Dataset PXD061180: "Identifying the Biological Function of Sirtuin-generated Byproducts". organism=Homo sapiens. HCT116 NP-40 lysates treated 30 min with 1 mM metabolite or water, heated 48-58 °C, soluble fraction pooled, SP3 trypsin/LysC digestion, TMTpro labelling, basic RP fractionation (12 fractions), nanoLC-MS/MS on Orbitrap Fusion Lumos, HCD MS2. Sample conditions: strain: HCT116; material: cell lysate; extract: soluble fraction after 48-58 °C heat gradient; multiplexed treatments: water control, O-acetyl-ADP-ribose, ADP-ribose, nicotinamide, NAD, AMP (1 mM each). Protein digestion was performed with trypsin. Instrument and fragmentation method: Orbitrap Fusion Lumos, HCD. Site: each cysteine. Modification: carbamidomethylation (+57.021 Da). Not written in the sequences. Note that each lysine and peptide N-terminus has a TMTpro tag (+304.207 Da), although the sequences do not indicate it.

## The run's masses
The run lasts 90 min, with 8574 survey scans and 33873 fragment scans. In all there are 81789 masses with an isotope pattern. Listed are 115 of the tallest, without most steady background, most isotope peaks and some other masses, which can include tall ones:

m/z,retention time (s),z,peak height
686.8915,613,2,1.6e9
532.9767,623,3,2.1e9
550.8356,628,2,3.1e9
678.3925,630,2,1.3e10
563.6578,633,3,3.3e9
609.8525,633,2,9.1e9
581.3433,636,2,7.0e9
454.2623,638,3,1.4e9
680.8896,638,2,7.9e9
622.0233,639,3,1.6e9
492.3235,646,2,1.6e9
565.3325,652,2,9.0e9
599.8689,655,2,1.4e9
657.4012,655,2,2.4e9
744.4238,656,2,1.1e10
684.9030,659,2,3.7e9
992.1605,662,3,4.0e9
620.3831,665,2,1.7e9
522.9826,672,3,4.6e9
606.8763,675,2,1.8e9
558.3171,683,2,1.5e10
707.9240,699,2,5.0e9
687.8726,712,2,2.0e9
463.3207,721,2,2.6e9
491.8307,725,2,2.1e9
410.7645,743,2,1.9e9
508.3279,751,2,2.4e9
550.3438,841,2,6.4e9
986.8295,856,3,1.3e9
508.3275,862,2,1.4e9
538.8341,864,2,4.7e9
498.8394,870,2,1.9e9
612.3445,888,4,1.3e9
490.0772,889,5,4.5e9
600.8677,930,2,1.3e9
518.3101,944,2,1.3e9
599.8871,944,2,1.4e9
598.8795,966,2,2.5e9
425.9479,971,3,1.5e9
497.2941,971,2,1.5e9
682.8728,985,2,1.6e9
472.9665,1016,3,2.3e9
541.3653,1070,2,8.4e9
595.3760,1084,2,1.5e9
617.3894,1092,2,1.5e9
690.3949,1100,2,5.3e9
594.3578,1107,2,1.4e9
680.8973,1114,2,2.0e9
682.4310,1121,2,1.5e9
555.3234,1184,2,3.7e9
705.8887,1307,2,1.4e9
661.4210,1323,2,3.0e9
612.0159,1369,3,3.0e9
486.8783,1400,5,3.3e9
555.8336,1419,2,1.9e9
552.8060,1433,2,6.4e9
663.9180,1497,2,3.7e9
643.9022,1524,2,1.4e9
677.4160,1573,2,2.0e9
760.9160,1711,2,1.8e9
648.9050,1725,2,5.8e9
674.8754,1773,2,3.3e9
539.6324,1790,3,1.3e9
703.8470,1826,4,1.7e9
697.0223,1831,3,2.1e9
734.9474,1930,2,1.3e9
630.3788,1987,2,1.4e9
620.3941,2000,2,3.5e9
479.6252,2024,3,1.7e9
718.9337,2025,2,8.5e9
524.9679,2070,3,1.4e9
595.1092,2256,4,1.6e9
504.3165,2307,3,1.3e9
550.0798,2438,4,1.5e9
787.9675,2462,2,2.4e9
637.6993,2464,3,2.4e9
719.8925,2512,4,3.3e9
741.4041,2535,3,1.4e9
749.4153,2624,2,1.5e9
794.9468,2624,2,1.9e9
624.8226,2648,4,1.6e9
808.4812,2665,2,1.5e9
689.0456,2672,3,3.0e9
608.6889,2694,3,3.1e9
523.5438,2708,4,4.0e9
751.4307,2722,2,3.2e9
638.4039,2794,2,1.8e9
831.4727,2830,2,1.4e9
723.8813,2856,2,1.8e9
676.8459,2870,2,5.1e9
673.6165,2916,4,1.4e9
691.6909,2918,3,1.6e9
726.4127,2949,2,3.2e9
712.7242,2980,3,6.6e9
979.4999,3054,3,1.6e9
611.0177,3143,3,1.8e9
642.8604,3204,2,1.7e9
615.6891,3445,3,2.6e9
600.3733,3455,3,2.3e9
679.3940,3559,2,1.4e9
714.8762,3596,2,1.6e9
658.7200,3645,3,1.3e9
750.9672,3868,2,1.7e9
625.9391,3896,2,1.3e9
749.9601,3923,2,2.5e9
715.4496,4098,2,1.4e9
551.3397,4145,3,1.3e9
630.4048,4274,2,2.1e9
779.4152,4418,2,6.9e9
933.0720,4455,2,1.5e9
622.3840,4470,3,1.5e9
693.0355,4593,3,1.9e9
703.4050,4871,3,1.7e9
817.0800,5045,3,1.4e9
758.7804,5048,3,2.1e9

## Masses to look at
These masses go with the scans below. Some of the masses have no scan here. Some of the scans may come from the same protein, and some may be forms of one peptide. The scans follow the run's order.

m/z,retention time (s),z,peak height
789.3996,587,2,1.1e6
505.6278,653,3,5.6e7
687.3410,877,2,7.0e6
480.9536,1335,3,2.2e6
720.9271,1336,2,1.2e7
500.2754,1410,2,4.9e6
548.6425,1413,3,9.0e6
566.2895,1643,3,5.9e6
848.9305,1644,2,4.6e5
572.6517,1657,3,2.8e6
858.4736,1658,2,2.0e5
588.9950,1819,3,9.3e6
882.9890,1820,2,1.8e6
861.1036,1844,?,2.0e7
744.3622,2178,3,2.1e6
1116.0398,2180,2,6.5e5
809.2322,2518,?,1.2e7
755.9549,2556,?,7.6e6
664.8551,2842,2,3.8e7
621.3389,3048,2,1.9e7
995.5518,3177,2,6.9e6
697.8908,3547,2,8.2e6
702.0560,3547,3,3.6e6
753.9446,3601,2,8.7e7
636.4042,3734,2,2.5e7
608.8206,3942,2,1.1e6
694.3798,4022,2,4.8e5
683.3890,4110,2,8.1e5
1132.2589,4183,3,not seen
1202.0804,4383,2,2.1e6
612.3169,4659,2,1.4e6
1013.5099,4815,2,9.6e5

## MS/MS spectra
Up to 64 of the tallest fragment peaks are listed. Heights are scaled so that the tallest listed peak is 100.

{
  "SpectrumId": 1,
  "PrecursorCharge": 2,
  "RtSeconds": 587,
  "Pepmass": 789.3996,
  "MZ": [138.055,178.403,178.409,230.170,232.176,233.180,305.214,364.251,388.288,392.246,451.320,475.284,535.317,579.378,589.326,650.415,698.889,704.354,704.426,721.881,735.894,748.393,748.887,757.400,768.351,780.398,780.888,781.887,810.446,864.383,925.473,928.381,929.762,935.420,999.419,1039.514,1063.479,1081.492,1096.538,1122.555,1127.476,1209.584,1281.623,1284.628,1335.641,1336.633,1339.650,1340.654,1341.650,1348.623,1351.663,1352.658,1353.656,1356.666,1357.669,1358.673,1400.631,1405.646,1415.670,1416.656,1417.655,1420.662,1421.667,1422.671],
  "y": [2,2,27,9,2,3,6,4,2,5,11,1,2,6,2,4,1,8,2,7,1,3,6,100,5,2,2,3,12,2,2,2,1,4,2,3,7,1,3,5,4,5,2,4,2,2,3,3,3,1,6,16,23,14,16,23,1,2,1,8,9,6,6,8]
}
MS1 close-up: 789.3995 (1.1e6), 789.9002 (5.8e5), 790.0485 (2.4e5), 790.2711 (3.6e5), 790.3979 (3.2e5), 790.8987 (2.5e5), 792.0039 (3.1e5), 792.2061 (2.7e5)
ID: SM[Oxidation]NDCAQK
Estimated confidence: high, 90%
Other candidates: none close
Peak assignments:
m/z 757.400: precursor-CH4SO++
m/z 810.446: y(4)
m/z 451.320: y(1)
m/z 704.354: b(4)-CH4SO
m/z 1063.479: b(7)-CH4SO
m/z 579.378: y(2)
m/z 305.214: intact tag
m/z 392.246: b(1)
m/z 1122.555: y(7)-CH4SO
m/z 768.351: b(4)
m/z 1127.476: b(7)
m/z 364.251: a(1)
m/z 650.415: y(3)
m/z 935.420: b(6)-CH4SO
m/z 1039.514: y(6)
m/z 928.381: b(5)
m/z 864.383: b(5)-CH4SO
m/z 999.419: b(6)
m/z 780.888: precursor-NH3++
m/z 925.473: y(5)
m/z 780.398: precursor-H2O++
m/z 589.326: b(3)-CH4SO
m/z 475.284: b(2)-CH4SO

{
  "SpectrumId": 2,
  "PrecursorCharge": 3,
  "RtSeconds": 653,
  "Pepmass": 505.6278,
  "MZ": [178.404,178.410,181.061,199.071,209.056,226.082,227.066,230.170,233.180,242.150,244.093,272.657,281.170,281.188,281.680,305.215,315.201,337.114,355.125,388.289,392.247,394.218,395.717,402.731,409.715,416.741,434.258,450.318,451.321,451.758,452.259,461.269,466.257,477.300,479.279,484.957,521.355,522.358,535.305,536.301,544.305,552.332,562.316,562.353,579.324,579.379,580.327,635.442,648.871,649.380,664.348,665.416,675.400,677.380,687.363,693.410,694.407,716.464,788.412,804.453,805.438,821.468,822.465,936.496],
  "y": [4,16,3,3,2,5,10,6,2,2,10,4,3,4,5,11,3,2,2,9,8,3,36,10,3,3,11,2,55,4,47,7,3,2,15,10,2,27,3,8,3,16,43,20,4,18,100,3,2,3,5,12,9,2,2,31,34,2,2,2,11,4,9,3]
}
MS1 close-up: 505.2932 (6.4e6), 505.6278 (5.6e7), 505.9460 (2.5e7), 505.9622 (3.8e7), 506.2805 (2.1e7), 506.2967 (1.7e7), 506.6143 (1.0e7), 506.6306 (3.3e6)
ID: SSTIQDQK
Estimated confidence: very high, 99%
Other candidates: none close
Peak assignments:
m/z 580.327: b(3)
m/z 451.321: y(1)
m/z 562.316: y(7)++
m/z 694.407: y(3)
m/z 693.410: b(4)
m/z 562.353: y(2)-NH3
m/z 579.379: y(2)
m/z 552.332: a(3)
m/z 479.279: b(2)
m/z 665.416: a(4)
m/z 305.215: intact tag
m/z 805.438: y(4)-NH3
m/z 402.731: y(4)-H2O++
m/z 244.093: internal QD
m/z 675.400: b(4)-H2O
m/z 822.465: y(4)
m/z 392.247: b(1)
m/z 461.269: b(2)-H2O
m/z 281.680: y(2)-NH3++
m/z 821.468: b(5)
m/z 936.496: b(6)
m/z 242.150: internal IQ
m/z 677.380: y(3)-NH3
m/z 804.453: y(4)-H2O

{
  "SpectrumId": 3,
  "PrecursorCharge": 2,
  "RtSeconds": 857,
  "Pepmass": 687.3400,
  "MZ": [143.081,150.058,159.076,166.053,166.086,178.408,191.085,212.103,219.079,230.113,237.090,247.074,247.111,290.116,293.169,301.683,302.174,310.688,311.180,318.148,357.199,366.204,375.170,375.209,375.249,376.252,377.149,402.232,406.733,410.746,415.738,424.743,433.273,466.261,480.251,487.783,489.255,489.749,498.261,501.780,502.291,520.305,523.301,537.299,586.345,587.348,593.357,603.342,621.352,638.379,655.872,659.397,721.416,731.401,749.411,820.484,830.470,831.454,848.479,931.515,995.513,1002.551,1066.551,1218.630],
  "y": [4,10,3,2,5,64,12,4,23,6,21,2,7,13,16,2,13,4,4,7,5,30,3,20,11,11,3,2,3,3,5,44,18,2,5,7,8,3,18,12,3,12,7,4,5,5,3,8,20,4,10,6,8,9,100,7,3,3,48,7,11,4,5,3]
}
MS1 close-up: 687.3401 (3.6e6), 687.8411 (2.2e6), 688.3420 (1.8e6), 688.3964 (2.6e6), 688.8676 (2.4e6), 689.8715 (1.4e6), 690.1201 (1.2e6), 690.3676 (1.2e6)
ID: QSTQVM[Oxidation]AASM
Estimated confidence: very high, 99%
Other candidates: none close
Peak assignments:
m/z 749.411: b(4)
m/z 848.479: b(5)
m/z 219.079: y(2)-H2O
m/z 237.090: y(2)
m/z 621.352: b(3)
m/z 433.273: b(1)
m/z 290.116: y(3)-H2O
m/z 520.305: b(2)
m/z 995.513: b(6)
m/z 150.058: y(1)
m/z 731.401: b(4)-H2O
m/z 721.416: a(4)
m/z 603.342: b(3)-H2O
m/z 820.484: a(5)
m/z 318.148: internal VM[Oxidation]A
m/z 247.111: internal VM[Oxidation]
m/z 931.515: b(6)-CH4SO
m/z 230.113: internal TQ
m/z 1066.551: b(7)
m/z 143.081: internal AA
m/z 212.103: internal TQ-H2O
m/z 1002.551: b(7)-CH4SO
m/z 830.470: b(5)-H2O
m/z 831.454: b(5)-NH3
m/z 159.076: internal AS
m/z 502.291: b(2)-H2O
m/z 593.357: a(3)
m/z 377.149: internal M[Oxidation]AAS
m/z 375.170: internal QVM[Oxidation]

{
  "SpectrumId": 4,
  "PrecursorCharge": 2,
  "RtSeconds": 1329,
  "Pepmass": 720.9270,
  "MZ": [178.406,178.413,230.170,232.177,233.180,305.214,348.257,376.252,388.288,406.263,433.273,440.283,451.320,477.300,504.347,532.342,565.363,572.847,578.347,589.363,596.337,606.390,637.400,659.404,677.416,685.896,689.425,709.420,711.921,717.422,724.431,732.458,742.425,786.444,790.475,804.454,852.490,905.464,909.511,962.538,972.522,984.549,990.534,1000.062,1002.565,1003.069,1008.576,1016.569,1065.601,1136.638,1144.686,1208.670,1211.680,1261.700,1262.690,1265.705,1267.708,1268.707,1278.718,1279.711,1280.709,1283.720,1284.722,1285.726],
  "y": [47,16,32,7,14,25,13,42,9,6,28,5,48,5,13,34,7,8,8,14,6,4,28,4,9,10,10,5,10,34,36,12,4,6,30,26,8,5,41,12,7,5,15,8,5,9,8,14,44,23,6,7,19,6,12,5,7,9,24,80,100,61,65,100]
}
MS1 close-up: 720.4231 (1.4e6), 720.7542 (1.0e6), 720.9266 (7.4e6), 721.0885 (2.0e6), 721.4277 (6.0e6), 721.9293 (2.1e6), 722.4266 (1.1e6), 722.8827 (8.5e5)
ID: AGVGQSWK
Estimated confidence: very high, 99%
Other candidates: none close
Peak assignments:
m/z 451.320: y(1)
m/z 1065.601: y(7)
m/z 376.252: b(1)
m/z 909.511: y(5)
m/z 724.431: y(3)
m/z 717.422: b(5)
m/z 532.342: b(3)
m/z 433.273: b(2)
m/z 637.400: y(2)
m/z 804.454: b(6)
m/z 305.214: intact tag
m/z 990.534: b(7)
m/z 589.363: b(4)
m/z 504.347: a(3)
m/z 348.257: a(1)
m/z 962.538: a(7)
m/z 711.921: precursor-H2O++
m/z 689.425: a(5)
m/z 852.490: y(4)
m/z 1008.576: y(6)
m/z 972.522: b(7)-H2O
m/z 786.444: b(6)-H2O

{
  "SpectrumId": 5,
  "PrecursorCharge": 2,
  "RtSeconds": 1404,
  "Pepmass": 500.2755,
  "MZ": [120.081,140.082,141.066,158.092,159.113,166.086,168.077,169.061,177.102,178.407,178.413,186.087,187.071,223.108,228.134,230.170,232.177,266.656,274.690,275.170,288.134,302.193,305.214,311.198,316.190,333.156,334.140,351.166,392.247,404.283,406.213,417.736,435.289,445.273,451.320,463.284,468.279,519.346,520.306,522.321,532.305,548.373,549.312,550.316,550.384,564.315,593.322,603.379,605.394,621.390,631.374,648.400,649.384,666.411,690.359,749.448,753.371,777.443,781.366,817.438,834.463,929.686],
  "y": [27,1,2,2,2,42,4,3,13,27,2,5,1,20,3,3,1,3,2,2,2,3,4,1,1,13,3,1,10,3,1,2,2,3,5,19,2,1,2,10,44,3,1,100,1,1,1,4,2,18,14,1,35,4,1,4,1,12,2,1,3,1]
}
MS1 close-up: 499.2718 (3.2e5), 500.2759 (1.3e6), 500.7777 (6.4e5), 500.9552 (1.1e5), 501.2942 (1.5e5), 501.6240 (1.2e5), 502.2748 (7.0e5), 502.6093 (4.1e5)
ID: SASVQGF
Estimated confidence: very high, 99%
Other candidates: none close
Peak assignments:
m/z 550.316: b(3)
m/z 532.305: b(3)-H2O
m/z 166.086: y(1)
m/z 649.384: b(4)
m/z 120.081: imm(F)
m/z 223.108: y(2)
m/z 463.284: b(2)
m/z 621.390: a(4)
m/z 631.374: b(4)-H2O
m/z 333.156: y(3)-H2O
m/z 777.443: b(5)
m/z 392.247: b(1)
m/z 522.321: a(3)
m/z 186.087: internal QG
m/z 749.448: a(5)
m/z 305.214: intact tag
m/z 834.463: b(6)
m/z 445.273: b(2)-H2O
m/z 228.134: internal VQ
m/z 334.140: y(3)-NH3
m/z 435.289: a(2)
m/z 158.092: internal QG-CO
m/z 351.166: y(3)
m/z 817.438: b(6)-NH3

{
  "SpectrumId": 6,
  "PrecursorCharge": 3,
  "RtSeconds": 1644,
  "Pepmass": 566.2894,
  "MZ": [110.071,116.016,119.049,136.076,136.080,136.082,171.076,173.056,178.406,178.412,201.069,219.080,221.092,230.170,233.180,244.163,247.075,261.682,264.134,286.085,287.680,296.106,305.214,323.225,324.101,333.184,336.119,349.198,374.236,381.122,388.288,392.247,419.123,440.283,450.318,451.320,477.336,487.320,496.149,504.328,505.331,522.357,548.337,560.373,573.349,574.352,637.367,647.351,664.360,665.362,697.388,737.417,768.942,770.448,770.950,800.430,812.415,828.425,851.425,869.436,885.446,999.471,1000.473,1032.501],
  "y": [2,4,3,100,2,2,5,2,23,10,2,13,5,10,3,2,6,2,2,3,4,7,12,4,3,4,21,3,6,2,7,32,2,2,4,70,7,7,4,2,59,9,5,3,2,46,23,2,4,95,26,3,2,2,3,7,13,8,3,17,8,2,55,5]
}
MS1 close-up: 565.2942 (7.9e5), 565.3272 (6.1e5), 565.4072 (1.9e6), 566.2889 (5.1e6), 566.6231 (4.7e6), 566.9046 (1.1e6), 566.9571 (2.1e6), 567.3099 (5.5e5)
ID: SLCYGDMDK
Estimated confidence: very high, 99%
Other candidates: none close
Peak assignments:
m/z 136.076: imm(Y)
m/z 665.362: b(3)
m/z 451.320: y(1)
m/z 505.331: b(2)
m/z 1000.473: b(6)
m/z 392.247: b(1)
m/z 697.388: y(3)
m/z 637.367: a(3)
m/z 336.119: internal YGD
m/z 869.436: y(5)
m/z 812.415: y(4)
m/z 219.080: internal DM-CO
m/z 305.214: intact tag
m/z 885.446: b(5)
m/z 828.425: b(4)
m/z 487.320: b(2)-H2O
m/z 477.336: a(2)
m/z 800.430: a(4)
m/z 296.106: internal CY-CO
m/z 247.075: internal DM
m/z 221.092: internal YG
m/z 548.337: y(2)-H2O
m/z 1032.501: y(6)
m/z 496.149: internal CYGD
m/z 324.101: internal CY
m/z 851.425: y(5)-H2O
m/z 349.198: y(3)++
m/z 381.122: internal CYG
m/z 647.351: b(3)-H2O
m/z 419.123: internal GDMD
m/z 173.056: internal GD

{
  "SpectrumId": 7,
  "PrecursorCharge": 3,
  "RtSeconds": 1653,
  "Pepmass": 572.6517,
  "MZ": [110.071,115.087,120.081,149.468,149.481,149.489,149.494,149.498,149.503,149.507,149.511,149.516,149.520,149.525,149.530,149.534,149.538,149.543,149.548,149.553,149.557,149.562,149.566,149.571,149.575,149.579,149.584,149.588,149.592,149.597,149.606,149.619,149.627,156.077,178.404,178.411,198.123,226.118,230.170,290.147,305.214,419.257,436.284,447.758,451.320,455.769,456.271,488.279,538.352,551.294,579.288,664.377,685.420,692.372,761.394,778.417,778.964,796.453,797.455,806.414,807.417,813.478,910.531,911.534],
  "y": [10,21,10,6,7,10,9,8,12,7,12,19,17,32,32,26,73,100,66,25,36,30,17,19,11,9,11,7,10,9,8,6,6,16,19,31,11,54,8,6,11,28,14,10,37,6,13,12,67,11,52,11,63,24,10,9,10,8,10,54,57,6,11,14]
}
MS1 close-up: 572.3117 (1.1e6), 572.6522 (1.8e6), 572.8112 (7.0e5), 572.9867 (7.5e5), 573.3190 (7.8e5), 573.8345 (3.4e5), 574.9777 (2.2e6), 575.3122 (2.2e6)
ID: NCLNPQFSK
Estimated confidence: very high, 99%
Other candidates: none close
Peak assignments:
m/z 538.352: y(2)
m/z 685.420: y(3)
m/z 806.414: b(4)
m/z 579.288: b(2)
m/z 451.320: y(1)
m/z 419.257: b(1)
m/z 692.372: b(3)
m/z 551.294: a(2)
m/z 910.531: y(5)
m/z 664.377: a(3)
m/z 305.214: intact tag
m/z 120.081: imm(F)
m/z 778.417: a(4)
m/z 796.453: y(4)-NH3
m/z 455.769: y(5)++
m/z 813.478: y(4)

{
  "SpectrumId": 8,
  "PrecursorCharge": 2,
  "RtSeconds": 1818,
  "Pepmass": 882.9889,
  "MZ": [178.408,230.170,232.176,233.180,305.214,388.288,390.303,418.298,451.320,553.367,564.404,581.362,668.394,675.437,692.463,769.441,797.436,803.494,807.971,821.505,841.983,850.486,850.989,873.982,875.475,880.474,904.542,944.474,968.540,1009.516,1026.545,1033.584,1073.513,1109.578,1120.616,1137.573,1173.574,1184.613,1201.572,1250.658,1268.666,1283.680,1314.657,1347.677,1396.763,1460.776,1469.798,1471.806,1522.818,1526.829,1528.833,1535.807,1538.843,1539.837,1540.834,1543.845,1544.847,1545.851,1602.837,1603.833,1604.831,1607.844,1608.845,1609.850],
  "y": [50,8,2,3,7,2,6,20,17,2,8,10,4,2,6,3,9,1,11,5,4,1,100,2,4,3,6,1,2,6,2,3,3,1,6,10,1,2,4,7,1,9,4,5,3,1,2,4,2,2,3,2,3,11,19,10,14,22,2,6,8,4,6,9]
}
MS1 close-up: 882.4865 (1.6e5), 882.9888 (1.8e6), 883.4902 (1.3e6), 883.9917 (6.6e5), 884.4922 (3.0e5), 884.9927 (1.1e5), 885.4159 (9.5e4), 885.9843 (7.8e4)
ID: LYSEM[Oxidation]EQLK
Estimated confidence: very high, 99%
Other candidates: none close
Peak assignments:
m/z 850.989: precursor-CH4SO++
m/z 418.298: b(1)
m/z 451.320: y(1)
m/z 581.362: b(2)
m/z 1137.573: b(7)-CH4SO
m/z 797.436: b(4)
m/z 1283.680: y(8)-CH4SO
m/z 564.404: y(2)
m/z 1250.658: b(8)-CH4SO
m/z 305.214: intact tag
m/z 692.463: y(3)
m/z 1120.616: y(7)-CH4SO
m/z 390.303: a(1)
m/z 904.542: y(5)-CH4SO
m/z 1009.516: b(6)-CH4SO
m/z 1347.677: y(8)
m/z 821.505: y(4)
m/z 1314.657: b(8)
m/z 1201.572: b(7)
m/z 668.394: b(3)
m/z 1073.513: b(6)
m/z 769.441: a(4)
m/z 1033.584: y(6)-CH4SO
m/z 880.474: b(5)-CH4SO
m/z 968.540: y(5)
m/z 553.367: a(2)
m/z 1184.613: y(7)
m/z 873.982: precursor-H2O++
m/z 675.437: y(3)-NH3
m/z 944.474: b(5)
m/z 1173.574: a(7)
m/z 803.494: y(4)-H2O

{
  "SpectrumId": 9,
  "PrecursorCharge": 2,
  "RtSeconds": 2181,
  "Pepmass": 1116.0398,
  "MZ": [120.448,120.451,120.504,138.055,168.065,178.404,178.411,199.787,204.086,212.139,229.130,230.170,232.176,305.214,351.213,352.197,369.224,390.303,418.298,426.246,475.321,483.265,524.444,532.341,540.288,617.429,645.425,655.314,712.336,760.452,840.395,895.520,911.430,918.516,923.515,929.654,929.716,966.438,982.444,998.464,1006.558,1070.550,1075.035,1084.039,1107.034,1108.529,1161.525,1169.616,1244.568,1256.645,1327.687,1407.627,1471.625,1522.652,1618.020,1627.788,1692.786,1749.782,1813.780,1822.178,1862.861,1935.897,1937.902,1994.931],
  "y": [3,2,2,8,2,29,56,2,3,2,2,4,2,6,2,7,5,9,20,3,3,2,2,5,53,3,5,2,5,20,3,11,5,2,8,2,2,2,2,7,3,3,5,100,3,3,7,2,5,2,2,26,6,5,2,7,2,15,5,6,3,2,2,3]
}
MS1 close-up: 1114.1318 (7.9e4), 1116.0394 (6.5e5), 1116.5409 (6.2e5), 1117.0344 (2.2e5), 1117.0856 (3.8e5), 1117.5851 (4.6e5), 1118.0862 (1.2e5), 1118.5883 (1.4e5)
ID: LGGLDYM[Oxidation]YSAQGN[Deamidated]GGGPPR
Estimated confidence: very high, 99%
Other candidates: none close
Peak assignments:
m/z 1084.039: precursor-CH4SO++
m/z 540.288: y(6)
m/z 1407.627: y(14)-CH4SO
m/z 760.452: b(5)
m/z 418.298: b(1)
m/z 1749.782: y(18)-CH4SO
m/z 895.520: a(6)
m/z 390.303: a(1)
m/z 923.515: b(6)
m/z 998.464: y(11)
m/z 352.197: y(3)-NH3
m/z 1161.525: y(12)
m/z 1627.788: b(13)-CH4SO
m/z 305.214: intact tag
m/z 1471.625: y(14)
m/z 532.341: b(3)
m/z 1522.652: y(15)-CH4SO
m/z 369.224: y(3)
m/z 645.425: b(4)
m/z 1813.780: y(18)
m/z 911.430: y(10)
m/z 1244.568: y(13)-CH4SO
m/z 712.336: y(8)
m/z 617.429: a(4)
m/z 475.321: b(2)
m/z 1070.550: b(7)
m/z 840.395: y(9)
m/z 426.246: y(4)
m/z 1107.034: precursor-H2O++
m/z 1862.861: b(16)
m/z 1006.558: b(7)-CH4SO
m/z 1327.687: b(10)-CH4SO
m/z 1169.616: b(8)-CH4SO
m/z 1256.645: b(9)-CH4SO
m/z 655.314: y(7)
m/z 483.265: y(5)
m/z 351.213: y(3)-H2O

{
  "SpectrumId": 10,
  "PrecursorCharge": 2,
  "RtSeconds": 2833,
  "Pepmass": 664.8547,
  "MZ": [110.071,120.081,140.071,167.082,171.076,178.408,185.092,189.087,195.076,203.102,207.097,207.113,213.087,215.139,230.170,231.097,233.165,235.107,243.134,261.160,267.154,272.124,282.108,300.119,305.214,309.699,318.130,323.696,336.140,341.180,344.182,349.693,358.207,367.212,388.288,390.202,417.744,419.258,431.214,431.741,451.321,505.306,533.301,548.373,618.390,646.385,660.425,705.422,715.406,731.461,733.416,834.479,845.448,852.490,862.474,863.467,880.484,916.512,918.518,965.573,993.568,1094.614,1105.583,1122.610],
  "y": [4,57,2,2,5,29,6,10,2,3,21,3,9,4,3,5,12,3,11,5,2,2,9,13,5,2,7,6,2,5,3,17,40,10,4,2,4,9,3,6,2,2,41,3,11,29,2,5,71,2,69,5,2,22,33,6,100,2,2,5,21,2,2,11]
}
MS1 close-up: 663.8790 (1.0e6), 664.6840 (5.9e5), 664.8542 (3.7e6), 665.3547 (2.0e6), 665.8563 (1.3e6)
ID: NNLSFIETS
Estimated confidence: very high, 99%
Other candidates: none close
Peak assignments:
m/z 880.484: b(5)
m/z 715.406: b(4)-H2O
m/z 733.416: b(4)
m/z 120.081: imm(F)
m/z 533.301: b(2)
m/z 862.474: b(5)-H2O
m/z 646.385: b(3)
m/z 852.490: a(5)
m/z 993.568: b(6)
m/z 207.097: y(2)
m/z 233.165: internal FI-CO
m/z 243.134: internal IE
m/z 618.390: a(3)
m/z 1122.610: b(7)
m/z 189.087: y(2)-H2O
m/z 419.258: b(1)
m/z 213.087: internal ET-H2O
m/z 318.130: y(3)-H2O
m/z 305.214: intact tag
m/z 231.097: internal ET
m/z 705.422: a(4)
m/z 261.160: internal FI
m/z 965.573: a(6)
m/z 215.139: internal IE-CO
m/z 207.113: internal SF-CO
m/z 203.102: internal ET-CO
m/z 431.214: y(4)-H2O
m/z 235.107: internal SF
m/z 344.182: internal IET
m/z 390.202: internal FIE
m/z 505.306: a(2)
m/z 336.140: y(3)
m/z 1094.614: a(7)
m/z 1105.583: b(7)-NH3

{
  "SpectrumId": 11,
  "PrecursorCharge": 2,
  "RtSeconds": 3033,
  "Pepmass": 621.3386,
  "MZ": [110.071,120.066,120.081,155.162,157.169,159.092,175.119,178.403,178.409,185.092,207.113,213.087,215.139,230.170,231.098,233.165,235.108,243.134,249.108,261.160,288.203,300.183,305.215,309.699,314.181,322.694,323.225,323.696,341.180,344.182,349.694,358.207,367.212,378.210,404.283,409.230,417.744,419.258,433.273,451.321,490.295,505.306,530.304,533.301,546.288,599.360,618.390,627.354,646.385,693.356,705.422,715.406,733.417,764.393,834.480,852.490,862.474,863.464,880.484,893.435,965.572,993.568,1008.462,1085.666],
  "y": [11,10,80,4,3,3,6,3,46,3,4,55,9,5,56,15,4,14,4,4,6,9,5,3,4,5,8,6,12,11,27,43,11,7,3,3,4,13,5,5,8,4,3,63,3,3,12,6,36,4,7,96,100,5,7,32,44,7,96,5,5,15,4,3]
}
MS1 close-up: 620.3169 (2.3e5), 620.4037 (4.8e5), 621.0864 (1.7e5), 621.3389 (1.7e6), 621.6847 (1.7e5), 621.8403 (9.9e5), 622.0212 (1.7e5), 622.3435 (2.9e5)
Compared with scan 10, this peptide measures about 87.03 Da lighter. Shared peaks include that scan's b(1), b(2), b(3), b(4), b(5) and b(6). Moved by the same mass: that scan's y(2) to 120.066 (y(1) here), y(3) to 249.108 (y(2) here).
ID: NNLSFIET
Estimated confidence: very high, 99%
Other candidates: none close
Peak assignments:
m/z 733.417: b(4)
m/z 715.406: b(4)-H2O
m/z 880.484: b(5)
m/z 120.081: imm(F)
m/z 533.301: b(2)
m/z 231.098: y(2)-H2O
m/z 862.474: b(5)-H2O
m/z 646.385: b(3)
m/z 852.490: a(5)
m/z 233.165: internal FI-CO
m/z 993.568: b(6)
m/z 243.134: internal IE
m/z 419.258: b(1)
m/z 618.390: a(3)
m/z 344.182: y(3)-H2O
m/z 120.066: y(1)
m/z 215.139: internal IE-CO
m/z 863.464: b(5)-NH3
m/z 705.422: a(4)
m/z 965.572: a(6)
m/z 305.215: intact tag
m/z 207.113: internal SF-CO
m/z 261.160: internal FI
m/z 249.108: y(2)
m/z 505.306: a(2)
m/z 235.108: internal SF

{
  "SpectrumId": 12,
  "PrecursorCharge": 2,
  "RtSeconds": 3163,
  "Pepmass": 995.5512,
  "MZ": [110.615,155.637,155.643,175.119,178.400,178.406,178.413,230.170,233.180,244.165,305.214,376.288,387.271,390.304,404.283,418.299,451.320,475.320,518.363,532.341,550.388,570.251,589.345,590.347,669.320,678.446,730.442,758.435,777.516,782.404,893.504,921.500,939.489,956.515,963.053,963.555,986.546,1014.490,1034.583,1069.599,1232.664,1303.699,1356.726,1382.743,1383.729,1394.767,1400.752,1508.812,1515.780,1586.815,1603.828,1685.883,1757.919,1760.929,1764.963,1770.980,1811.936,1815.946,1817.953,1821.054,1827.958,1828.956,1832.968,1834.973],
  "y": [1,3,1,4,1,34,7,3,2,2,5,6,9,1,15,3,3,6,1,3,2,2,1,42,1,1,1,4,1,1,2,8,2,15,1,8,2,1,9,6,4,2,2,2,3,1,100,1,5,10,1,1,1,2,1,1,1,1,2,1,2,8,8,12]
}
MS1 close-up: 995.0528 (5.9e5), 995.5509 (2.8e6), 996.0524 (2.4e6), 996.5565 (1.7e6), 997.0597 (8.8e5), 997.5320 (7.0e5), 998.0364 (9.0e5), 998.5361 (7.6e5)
ID: VADPAYLPTQQDVLR
Estimated confidence: very high, 99%
Other candidates: none close
Peak assignments:
m/z 1400.752: y(12)
m/z 590.347: b(3)
m/z 956.515: y(8)
m/z 404.283: b(1)
m/z 1586.815: y(14)
m/z 1034.583: b(7)
m/z 387.271: y(3)
m/z 921.500: b(6)
m/z 376.288: a(1)
m/z 475.320: b(2)
m/z 1069.599: y(9)
m/z 1515.780: y(13)
m/z 305.214: intact tag
m/z 175.119: y(1)
m/z 758.435: b(5)
m/z 1383.729: y(12)-NH3
m/z 570.251: internal PTQQD
m/z 893.504: a(6)
m/z 1382.743: y(12)-H2O
m/z 939.489: y(8)-NH3
m/z 986.546: precursor-H2O++
m/z 1303.699: y(11)
m/z 1685.883: b(13)-NH3
m/z 1603.828: b(12)
m/z 730.442: a(5)
m/z 669.320: internal PTQQDV

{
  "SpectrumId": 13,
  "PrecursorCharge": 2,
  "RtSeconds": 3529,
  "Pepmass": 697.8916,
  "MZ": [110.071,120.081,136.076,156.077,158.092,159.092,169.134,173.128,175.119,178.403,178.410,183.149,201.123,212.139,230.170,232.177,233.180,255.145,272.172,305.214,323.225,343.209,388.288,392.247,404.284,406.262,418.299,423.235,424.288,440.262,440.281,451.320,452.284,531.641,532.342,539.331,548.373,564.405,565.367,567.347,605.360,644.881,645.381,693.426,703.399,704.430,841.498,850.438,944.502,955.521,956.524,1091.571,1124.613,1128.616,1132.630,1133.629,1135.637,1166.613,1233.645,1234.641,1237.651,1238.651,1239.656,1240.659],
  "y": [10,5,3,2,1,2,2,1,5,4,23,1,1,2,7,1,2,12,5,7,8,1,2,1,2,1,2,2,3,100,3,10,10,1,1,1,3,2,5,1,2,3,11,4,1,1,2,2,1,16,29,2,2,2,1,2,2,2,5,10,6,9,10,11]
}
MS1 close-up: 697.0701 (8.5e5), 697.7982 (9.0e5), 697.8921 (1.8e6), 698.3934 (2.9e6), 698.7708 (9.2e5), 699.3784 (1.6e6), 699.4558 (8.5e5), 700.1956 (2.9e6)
ID: FLQFDPAPR
Estimated confidence: very high, 99%
Other candidates: none close
Peak assignments:
m/z 440.262: y(4)
m/z 955.521: b(5)
m/z 255.145: y(2)-NH3
m/z 452.284: b(1)
m/z 305.214: intact tag
m/z 175.119: y(1)
m/z 565.367: b(2)
m/z 272.172: y(2)
m/z 120.081: imm(F)
m/z 693.426: b(3)
m/z 424.288: a(1)
m/z 423.235: y(4)-NH3
m/z 343.209: y(3)
m/z 158.092: y(1)-NH3

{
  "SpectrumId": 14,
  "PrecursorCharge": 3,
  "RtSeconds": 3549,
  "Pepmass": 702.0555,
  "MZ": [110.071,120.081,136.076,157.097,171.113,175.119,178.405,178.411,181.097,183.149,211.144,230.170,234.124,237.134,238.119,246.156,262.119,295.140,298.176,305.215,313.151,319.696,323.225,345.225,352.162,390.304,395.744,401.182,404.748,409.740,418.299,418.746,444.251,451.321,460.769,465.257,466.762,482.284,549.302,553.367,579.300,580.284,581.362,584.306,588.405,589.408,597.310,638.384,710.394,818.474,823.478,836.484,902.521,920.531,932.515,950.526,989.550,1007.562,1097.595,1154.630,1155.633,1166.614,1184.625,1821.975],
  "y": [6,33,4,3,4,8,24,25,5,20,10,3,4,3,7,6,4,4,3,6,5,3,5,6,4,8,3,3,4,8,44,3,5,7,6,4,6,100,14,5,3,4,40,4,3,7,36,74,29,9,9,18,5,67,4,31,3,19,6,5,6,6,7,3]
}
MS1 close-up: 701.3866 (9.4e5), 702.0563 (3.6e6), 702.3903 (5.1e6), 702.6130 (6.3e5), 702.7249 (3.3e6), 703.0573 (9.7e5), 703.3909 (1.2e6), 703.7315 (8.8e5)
ID: LYGPTNFSPIIN[Deamidated]HVAR
Estimated confidence: very high, 99%
Other candidates: none close
Peak assignments:
m/z 482.284: y(4)
m/z 638.384: b(3)
m/z 920.531: y(8)
m/z 418.299: b(1)
m/z 581.362: b(2)
m/z 597.310: y(5)
m/z 120.081: imm(F)
m/z 950.526: b(6)
m/z 710.394: y(6)
m/z 183.149: internal PI-CO
m/z 1007.562: y(9)
m/z 836.484: b(5)
m/z 211.144: internal PI
m/z 818.474: b(5)-H2O
m/z 823.478: y(7)
m/z 175.119: y(1)
m/z 390.304: a(1)
m/z 1184.625: b(8)
m/z 460.769: y(8)++
m/z 305.215: intact tag
m/z 110.071: imm(H)
m/z 246.156: y(2)
m/z 1166.614: b(8)-H2O
m/z 1155.633: y(10) 13C
m/z 1097.595: b(7)
m/z 345.225: y(3)
m/z 1154.630: y(10)
m/z 553.367: a(2)
m/z 313.151: internal PTN
m/z 465.257: y(4)-NH3
m/z 136.076: imm(Y)
m/z 171.113: internal VA
m/z 295.140: internal PTN-H2O
m/z 932.515: b(6)-H2O
m/z 580.284: y(5)-NH3
m/z 234.124: internal NF-CO
m/z 352.162: internal N[Deamidated]HV
m/z 262.119: internal NF
m/z 298.176: internal SPI
m/z 237.134: internal HV
m/z 989.550: y(9)-H2O

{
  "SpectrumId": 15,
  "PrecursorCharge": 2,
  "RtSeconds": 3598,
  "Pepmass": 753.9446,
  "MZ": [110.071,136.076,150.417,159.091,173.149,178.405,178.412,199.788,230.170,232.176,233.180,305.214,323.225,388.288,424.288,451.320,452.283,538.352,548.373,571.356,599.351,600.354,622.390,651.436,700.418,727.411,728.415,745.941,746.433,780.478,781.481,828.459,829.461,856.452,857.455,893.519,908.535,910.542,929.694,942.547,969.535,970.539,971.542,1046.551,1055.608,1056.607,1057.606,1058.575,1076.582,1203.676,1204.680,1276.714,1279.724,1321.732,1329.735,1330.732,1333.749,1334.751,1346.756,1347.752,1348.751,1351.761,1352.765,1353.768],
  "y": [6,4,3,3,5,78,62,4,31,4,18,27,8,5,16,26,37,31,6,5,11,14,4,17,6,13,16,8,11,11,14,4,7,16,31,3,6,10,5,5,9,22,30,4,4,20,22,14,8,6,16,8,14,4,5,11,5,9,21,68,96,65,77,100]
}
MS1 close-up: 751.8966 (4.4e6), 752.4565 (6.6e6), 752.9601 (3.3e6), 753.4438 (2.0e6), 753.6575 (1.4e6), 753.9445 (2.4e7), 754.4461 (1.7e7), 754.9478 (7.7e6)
ID: FFQELSK
Estimated confidence: very high, 99%
Other candidates: none close
Peak assignments:
m/z 452.283: b(1)
m/z 538.352: y(2)
m/z 305.214: intact tag
m/z 451.320: y(1)
m/z 651.436: y(3)
m/z 856.452: b(4)
m/z 424.288: a(1)
m/z 727.411: b(3)
m/z 780.478: y(4)
m/z 599.351: b(2)
m/z 969.535: b(5)
m/z 908.535: y(5)
m/z 571.356: a(2)
m/z 828.459: a(4)
m/z 1055.608: y(6)

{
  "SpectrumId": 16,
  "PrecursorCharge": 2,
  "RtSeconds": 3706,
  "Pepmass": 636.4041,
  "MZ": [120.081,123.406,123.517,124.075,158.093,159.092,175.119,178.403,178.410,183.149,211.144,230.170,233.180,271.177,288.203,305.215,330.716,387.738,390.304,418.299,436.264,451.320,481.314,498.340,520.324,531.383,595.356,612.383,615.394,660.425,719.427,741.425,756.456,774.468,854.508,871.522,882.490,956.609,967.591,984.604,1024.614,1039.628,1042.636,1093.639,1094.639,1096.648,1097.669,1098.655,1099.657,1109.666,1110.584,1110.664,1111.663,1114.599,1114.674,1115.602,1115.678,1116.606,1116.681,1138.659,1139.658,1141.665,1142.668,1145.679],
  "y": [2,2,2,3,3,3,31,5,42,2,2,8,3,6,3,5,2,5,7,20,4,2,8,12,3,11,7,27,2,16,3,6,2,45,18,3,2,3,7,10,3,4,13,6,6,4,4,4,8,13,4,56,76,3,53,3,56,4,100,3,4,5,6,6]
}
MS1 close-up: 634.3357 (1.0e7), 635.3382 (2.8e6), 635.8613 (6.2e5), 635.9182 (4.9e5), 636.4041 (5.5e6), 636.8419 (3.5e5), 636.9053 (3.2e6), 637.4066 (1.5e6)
ID: LIENPLLR
Estimated confidence: very high, 99%
Other candidates: none close
Peak assignments:
m/z 774.468: b(4)
m/z 175.119: y(1)
m/z 612.383: y(5)
m/z 418.299: b(1)
m/z 854.508: y(7)
m/z 660.425: b(3)
m/z 498.340: y(4)
m/z 531.383: b(2)
m/z 984.604: b(6)
m/z 481.314: y(4)-NH3
m/z 595.356: y(5)-NH3
m/z 390.304: a(1)
m/z 741.425: y(6)
m/z 271.177: y(2)-NH3
m/z 305.215: intact tag
m/z 288.203: y(2)
m/z 158.093: y(1)-NH3
m/z 871.522: b(5)
m/z 956.609: a(6)
m/z 756.456: b(4)-H2O

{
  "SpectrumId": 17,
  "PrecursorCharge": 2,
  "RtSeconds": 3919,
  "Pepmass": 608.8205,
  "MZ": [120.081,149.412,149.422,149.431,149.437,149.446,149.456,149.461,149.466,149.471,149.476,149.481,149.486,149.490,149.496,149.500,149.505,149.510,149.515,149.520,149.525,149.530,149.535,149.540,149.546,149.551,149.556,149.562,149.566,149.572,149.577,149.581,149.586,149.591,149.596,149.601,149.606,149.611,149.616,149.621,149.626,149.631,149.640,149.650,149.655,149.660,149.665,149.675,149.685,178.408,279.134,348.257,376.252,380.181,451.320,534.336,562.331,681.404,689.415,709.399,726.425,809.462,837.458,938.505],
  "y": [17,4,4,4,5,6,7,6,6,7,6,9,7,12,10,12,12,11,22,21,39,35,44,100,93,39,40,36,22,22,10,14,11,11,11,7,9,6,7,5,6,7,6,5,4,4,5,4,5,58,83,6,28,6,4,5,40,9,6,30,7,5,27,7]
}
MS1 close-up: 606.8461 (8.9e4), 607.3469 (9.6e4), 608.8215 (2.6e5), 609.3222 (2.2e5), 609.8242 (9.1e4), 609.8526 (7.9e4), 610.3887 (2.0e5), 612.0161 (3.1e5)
ID: AWFQTPY
Estimated confidence: high, 95%
Other candidates: none close
Peak assignments:
m/z 279.134: y(2)
m/z 562.331: b(2)
m/z 709.399: b(3)
m/z 376.252: b(1)
m/z 837.458: b(4)
m/z 120.081: imm(F)
m/z 681.404: a(3)
m/z 938.505: b(5)
m/z 380.181: y(3)
m/z 348.257: a(1)
m/z 809.462: a(4)
m/z 534.336: a(2)

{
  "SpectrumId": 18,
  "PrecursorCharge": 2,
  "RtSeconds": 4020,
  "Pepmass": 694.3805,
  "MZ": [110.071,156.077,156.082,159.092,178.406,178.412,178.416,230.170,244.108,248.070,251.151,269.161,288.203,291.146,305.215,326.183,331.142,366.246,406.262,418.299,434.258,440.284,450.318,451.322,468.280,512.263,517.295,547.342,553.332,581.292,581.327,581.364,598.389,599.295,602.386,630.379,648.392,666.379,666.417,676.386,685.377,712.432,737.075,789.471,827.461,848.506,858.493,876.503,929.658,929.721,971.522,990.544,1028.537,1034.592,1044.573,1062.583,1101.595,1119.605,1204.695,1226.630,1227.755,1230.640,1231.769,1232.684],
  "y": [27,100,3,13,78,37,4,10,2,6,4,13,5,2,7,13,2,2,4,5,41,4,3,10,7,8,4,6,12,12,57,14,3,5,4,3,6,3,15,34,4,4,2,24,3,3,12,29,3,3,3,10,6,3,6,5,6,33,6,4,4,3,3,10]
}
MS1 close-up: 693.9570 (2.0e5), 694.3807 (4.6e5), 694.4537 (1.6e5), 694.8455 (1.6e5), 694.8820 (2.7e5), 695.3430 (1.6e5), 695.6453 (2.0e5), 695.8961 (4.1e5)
ID: ELEISWGLH
Estimated confidence: very high, 99%
Other candidates: none close
Peak assignments:
m/z 156.077: y(1)
m/z 434.258: b(1)
m/z 676.386: b(3)
m/z 1119.605: b(7)
m/z 876.503: b(5)
m/z 110.071: imm(H)
m/z 789.471: b(4)
m/z 269.161: y(2)
m/z 159.092: imm(W)
m/z 326.183: y(3)
m/z 858.493: b(5)-H2O
m/z 1232.684: b(8)
m/z 512.263: y(4)
m/z 305.215: intact tag
m/z 547.342: b(2)
m/z 648.392: a(3)
m/z 1044.573: b(6)-H2O
m/z 1101.595: b(7)-H2O
m/z 1204.695: a(8)
m/z 599.295: y(5)
m/z 1062.583: b(6)
m/z 406.262: a(1)
m/z 685.377: precursor-H2O++
m/z 251.151: y(2)-H2O
m/z 1034.592: a(6)
m/z 848.506: a(5)
m/z 244.108: internal WG
m/z 331.142: internal SWG
m/z 291.146: y(5)-H2O++

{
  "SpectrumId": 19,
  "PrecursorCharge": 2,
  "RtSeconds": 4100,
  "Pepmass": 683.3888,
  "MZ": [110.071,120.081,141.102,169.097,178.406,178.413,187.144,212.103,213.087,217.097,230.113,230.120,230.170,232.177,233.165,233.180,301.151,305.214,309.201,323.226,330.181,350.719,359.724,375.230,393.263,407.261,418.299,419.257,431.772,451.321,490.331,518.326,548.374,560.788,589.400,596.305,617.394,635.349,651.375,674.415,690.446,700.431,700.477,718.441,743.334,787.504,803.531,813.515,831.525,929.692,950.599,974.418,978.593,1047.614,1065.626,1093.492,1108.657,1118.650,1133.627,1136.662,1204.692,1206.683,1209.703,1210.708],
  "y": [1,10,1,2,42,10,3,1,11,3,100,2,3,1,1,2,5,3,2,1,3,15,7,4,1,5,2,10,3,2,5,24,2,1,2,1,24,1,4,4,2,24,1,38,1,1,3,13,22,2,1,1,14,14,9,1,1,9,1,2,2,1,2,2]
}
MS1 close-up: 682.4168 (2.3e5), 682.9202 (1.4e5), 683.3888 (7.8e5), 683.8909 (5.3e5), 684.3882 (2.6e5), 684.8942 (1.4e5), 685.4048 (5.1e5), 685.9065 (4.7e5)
ID: NVVTIFSAPN
Estimated confidence: very high, 99%
Other candidates: none close
Peak assignments:
m/z 230.113: y(2)
m/z 718.441: b(4)
m/z 617.394: b(3)
m/z 518.326: b(2)
m/z 700.431: b(4)-H2O
m/z 831.525: b(5)
m/z 1047.614: b(7)-H2O
m/z 978.593: b(6)
m/z 813.515: b(5)-H2O
m/z 213.087: y(2)-NH3
m/z 120.081: imm(F)
m/z 419.257: b(1)
m/z 1118.650: b(8)-H2O
m/z 1065.626: b(7)
m/z 301.151: y(3)
m/z 490.331: a(2)
m/z 803.531: a(5)
m/z 305.214: intact tag
m/z 589.400: a(3)
m/z 1136.662: b(8)
m/z 169.097: internal AP
m/z 690.446: a(4)
m/z 950.599: a(6)
m/z 141.102: internal AP-CO
m/z 212.103: y(2)-H2O

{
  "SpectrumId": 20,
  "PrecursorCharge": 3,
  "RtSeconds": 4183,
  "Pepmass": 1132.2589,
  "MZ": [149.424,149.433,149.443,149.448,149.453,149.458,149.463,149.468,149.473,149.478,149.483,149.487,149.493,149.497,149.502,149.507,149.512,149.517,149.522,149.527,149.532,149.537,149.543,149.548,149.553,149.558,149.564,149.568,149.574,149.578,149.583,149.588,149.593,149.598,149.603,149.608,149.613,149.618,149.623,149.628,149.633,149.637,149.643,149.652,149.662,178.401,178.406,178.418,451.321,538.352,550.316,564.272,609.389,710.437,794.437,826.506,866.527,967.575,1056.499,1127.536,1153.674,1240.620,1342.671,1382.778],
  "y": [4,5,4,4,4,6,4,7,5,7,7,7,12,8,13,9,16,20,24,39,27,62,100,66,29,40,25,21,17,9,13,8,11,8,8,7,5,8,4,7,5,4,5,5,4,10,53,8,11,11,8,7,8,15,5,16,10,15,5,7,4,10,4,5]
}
ID: GTSPFM[Oxidation]DALTANGTTNIQTSVTGVTASK
Estimated confidence: high, 90%
Other candidates: none close
Peak assignments:
m/z 710.437: y(4)
m/z 967.575: y(7)
m/z 451.321: y(1)
m/z 538.352: y(2)
m/z 1240.620: b(9)
m/z 866.527: y(6)
m/z 609.389: y(3)
m/z 550.316: b(3)
m/z 1127.536: b(8)
m/z 1382.778: y(11)
m/z 794.437: b(5)
m/z 1056.499: b(7)
m/z 1153.674: y(9)

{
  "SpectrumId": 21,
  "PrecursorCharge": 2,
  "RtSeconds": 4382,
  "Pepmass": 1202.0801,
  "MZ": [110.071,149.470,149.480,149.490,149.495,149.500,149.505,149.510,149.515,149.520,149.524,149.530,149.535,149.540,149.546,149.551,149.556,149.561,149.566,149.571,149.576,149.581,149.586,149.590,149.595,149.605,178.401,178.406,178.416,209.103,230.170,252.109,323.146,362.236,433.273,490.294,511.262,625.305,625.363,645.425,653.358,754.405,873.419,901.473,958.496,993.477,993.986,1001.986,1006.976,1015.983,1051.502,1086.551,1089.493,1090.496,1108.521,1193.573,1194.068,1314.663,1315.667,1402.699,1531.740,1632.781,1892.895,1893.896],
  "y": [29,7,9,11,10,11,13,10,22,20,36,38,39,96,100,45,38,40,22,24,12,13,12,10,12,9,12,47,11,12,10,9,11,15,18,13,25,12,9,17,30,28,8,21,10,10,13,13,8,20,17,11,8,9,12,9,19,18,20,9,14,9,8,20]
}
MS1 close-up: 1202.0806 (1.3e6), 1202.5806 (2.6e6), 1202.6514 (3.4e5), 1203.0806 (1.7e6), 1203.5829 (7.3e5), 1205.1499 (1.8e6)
ID: GAGYTFGQDISETFNHANGL
Estimated confidence: very high, 99%
Other candidates: none close
Peak assignments:
m/z 653.358: b(4)
m/z 110.071: imm(H)
m/z 754.405: b(5)
m/z 511.262: y(5)
m/z 901.473: b(6)
m/z 1315.667: b(10) 13C
m/z 1194.068: precursor-NH3++ 13C
m/z 433.273: b(2)
m/z 1314.663: b(10)
m/z 362.236: b(1)
m/z 490.294: b(3)
m/z 625.305: y(6)
m/z 323.146: internal NHA
m/z 1086.551: b(8)
m/z 958.496: b(7)
m/z 625.363: a(4)
m/z 1193.573: precursor-NH3++
m/z 1090.496: y(10) 13C
m/z 1892.895: b(15)
m/z 1006.976: b(16)-NH3++
m/z 1089.493: y(10)
m/z 873.419: y(8)

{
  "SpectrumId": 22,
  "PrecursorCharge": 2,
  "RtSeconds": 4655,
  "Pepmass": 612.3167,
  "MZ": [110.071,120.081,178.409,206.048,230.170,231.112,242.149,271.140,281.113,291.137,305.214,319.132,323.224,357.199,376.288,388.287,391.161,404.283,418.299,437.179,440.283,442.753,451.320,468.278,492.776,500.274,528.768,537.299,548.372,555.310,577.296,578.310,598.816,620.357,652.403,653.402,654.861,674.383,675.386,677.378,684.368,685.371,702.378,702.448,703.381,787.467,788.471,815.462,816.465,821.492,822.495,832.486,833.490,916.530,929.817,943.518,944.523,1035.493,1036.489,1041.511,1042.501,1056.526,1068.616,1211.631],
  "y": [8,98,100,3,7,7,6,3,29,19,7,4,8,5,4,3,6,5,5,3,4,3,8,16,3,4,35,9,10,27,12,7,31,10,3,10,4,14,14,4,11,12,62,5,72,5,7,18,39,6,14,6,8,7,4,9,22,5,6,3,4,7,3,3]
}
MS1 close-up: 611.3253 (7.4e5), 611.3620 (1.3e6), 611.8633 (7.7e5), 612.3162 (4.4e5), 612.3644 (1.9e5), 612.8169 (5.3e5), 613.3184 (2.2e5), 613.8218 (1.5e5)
ID: YSFLQFD
Estimated confidence: high, 95%
Other candidates: none close
Peak assignments:
m/z 120.081: imm(F)
m/z 702.378: b(3)
m/z 281.113: y(2)
m/z 555.310: b(2)
m/z 815.462: b(4)
m/z 468.278: b(1)
m/z 674.383: a(3)
m/z 684.368: b(3)-H2O
m/z 943.518: b(5)
m/z 537.299: b(2)-H2O
m/z 305.214: intact tag
m/z 391.161: y(3)-H2O
m/z 787.467: a(4)
m/z 440.283: a(1)

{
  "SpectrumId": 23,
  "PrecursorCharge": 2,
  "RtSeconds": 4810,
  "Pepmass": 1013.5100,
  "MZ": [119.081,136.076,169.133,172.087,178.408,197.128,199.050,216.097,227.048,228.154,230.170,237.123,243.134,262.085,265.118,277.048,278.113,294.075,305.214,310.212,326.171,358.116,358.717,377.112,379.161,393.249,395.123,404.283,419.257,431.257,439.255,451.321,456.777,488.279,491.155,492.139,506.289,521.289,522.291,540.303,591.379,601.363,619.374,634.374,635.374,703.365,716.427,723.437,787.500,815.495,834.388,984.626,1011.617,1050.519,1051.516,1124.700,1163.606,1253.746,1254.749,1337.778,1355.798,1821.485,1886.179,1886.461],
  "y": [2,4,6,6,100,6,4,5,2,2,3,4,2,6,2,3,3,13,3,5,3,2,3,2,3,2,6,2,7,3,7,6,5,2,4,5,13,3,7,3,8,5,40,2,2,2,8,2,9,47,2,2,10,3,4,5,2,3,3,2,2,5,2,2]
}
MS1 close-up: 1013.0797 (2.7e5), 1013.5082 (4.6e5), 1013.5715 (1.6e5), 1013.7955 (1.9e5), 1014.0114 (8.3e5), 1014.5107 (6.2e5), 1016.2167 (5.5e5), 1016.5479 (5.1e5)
ID: NSLPVPVLETYNTCD
Estimated confidence: very high, 99%
Other candidates: none close
Peak assignments:
m/z 815.495: b(5)
m/z 619.374: b(3)
m/z 506.289: b(2)
m/z 294.075: y(2)
m/z 1011.617: b(7)
m/z 787.500: a(5)
m/z 716.427: b(4)
m/z 591.379: a(3)
m/z 439.255: internal PVLE
m/z 419.257: b(1)
m/z 197.128: internal PV
m/z 395.123: y(3)
m/z 169.133: internal PV-CO
m/z 262.085: internal TC
m/z 601.363: b(3)-H2O
m/z 310.212: internal LPV
m/z 492.139: y(4)-NH3
m/z 216.097: internal NT
m/z 1124.700: b(8)
m/z 491.155: y(4)-H2O
m/z 237.123: internal TY-CO
m/z 136.076: imm(Y)
m/z 1254.749: b(9) 13C
m/z 1253.746: b(9)
m/z 540.303: internal PVLET
m/z 379.161: internal TYN
m/z 305.214: intact tag
m/z 278.113: internal YN
m/z 393.249: internal PVPV
m/z 243.134: internal LE
m/z 703.365: internal PVLETY
m/z 635.374: internal PVPVLE
m/z 488.279: b(2)-H2O
m/z 377.112: y(3)-H2O
m/z 265.118: internal TY

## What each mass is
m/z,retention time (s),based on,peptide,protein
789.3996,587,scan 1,SM[Oxidation]NDCAQK,SCYL1
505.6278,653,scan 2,SSTIQDQK,WASF2
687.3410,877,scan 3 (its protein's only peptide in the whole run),QSTQVM[Oxidation]AASM,TFG (rests on one peptide)
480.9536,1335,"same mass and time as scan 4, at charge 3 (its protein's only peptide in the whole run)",AGVGQSWK,F3 (rests on one peptide)
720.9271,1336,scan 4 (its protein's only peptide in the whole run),AGVGQSWK,F3 (rests on one peptide)
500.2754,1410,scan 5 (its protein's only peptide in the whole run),SASVQGF,PTGR3 (rests on one peptide)
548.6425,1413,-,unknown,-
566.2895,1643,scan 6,SLCYGDMDK,CPNE3
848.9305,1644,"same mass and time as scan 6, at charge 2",SLCYGDMDK,CPNE3
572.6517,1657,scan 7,NCLNPQFSK,CPNE3
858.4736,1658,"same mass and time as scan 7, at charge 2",NCLNPQFSK,CPNE3
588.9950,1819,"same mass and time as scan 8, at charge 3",LYSEM[Oxidation]EQLK,SHCBP1
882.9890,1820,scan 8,LYSEM[Oxidation]EQLK,SHCBP1
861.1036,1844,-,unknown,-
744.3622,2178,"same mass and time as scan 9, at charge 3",LGGLDYM[Oxidation]YSAQGN[Deamidated]GGGPPR,SCYL1
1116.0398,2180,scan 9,LGGLDYM[Oxidation]YSAQGN[Deamidated]GGGPPR,SCYL1
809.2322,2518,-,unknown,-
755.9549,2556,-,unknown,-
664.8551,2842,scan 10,NNLSFIETS,RAB11B
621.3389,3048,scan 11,NNLSFIET,RAB11B
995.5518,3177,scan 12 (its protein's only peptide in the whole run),VADPAYLPTQQDVLR,GNAQ (rests on one peptide)
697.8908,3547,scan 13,FLQFDPAPR,PPP2CA (or a close relative)
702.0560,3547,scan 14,LYGPTNFSPIIN[Deamidated]HVAR,CPNE3
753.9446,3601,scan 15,FFQELSK,SCYL1
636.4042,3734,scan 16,LIENPLLR,SHCBP1
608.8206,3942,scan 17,AWFQTPY,CDYL (or a close relative)
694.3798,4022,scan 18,ELEISWGLH,SCYL1
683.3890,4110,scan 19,NVVTIFSAPN,PPP2CA (or a close relative)
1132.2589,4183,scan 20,GTSPFM[Oxidation]DALTANGTTNIQTSVTGVTASK,CDYL
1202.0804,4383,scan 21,GAGYTFGQDISETFNHANGL,PPP2CA (or a close relative)
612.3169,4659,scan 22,YSFLQFD,PPP2CA (or a close relative)
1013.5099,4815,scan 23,NSLPVPVLETYNTCD,WASF2

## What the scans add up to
- Scans 1, 9, 15 and 18: 4 peptides of N-terminal kinase-like protein (SCYL1, Q96KG9). These scans cover residues 114-122, 157-175, 293-299 and 499-506 of its 808 residues.
- Scans 2 and 23: 2 peptides of Actin-binding protein WASF2 (WASF2, Q9Y6W5). These scans cover residues 102-109 and 114-128 of its 498 residues.
- Scans 6, 7 and 14: 3 peptides of Copine-3 (CPNE3, O75131). These scans cover residues 53-61, 200-208 and 391-406 of its 537 residues.
- Scans 8 and 16: 2 peptides of SHC SH2 domain-binding protein 1 (SHCBP1, Q8NEM2). These scans cover residues 288-296 and 301-308 of its 672 residues.
- Scans 10 and 11: 2 peptides of Ras-related protein Rab-11B (RAB11B, Q15907). These scans cover residues 146-154 of its 218 residues.
- Scans 13, 19, 21 and 22: 4 peptides of Serine/threonine-protein phosphatase 2A catalytic subunit alpha isoform (PPP2CA, P67775). These scans cover residues 215-234, 255-264 and 284-294 of its 309 residues. Each could also come from a close relative.
- Scans 17 and 20: 2 peptides of Chromodomain Y-like protein (CDYL, Q9Y232). These scans cover residues 285-312 and 469-475 of its 598 residues. 1 of the peptides could also come from a close relative.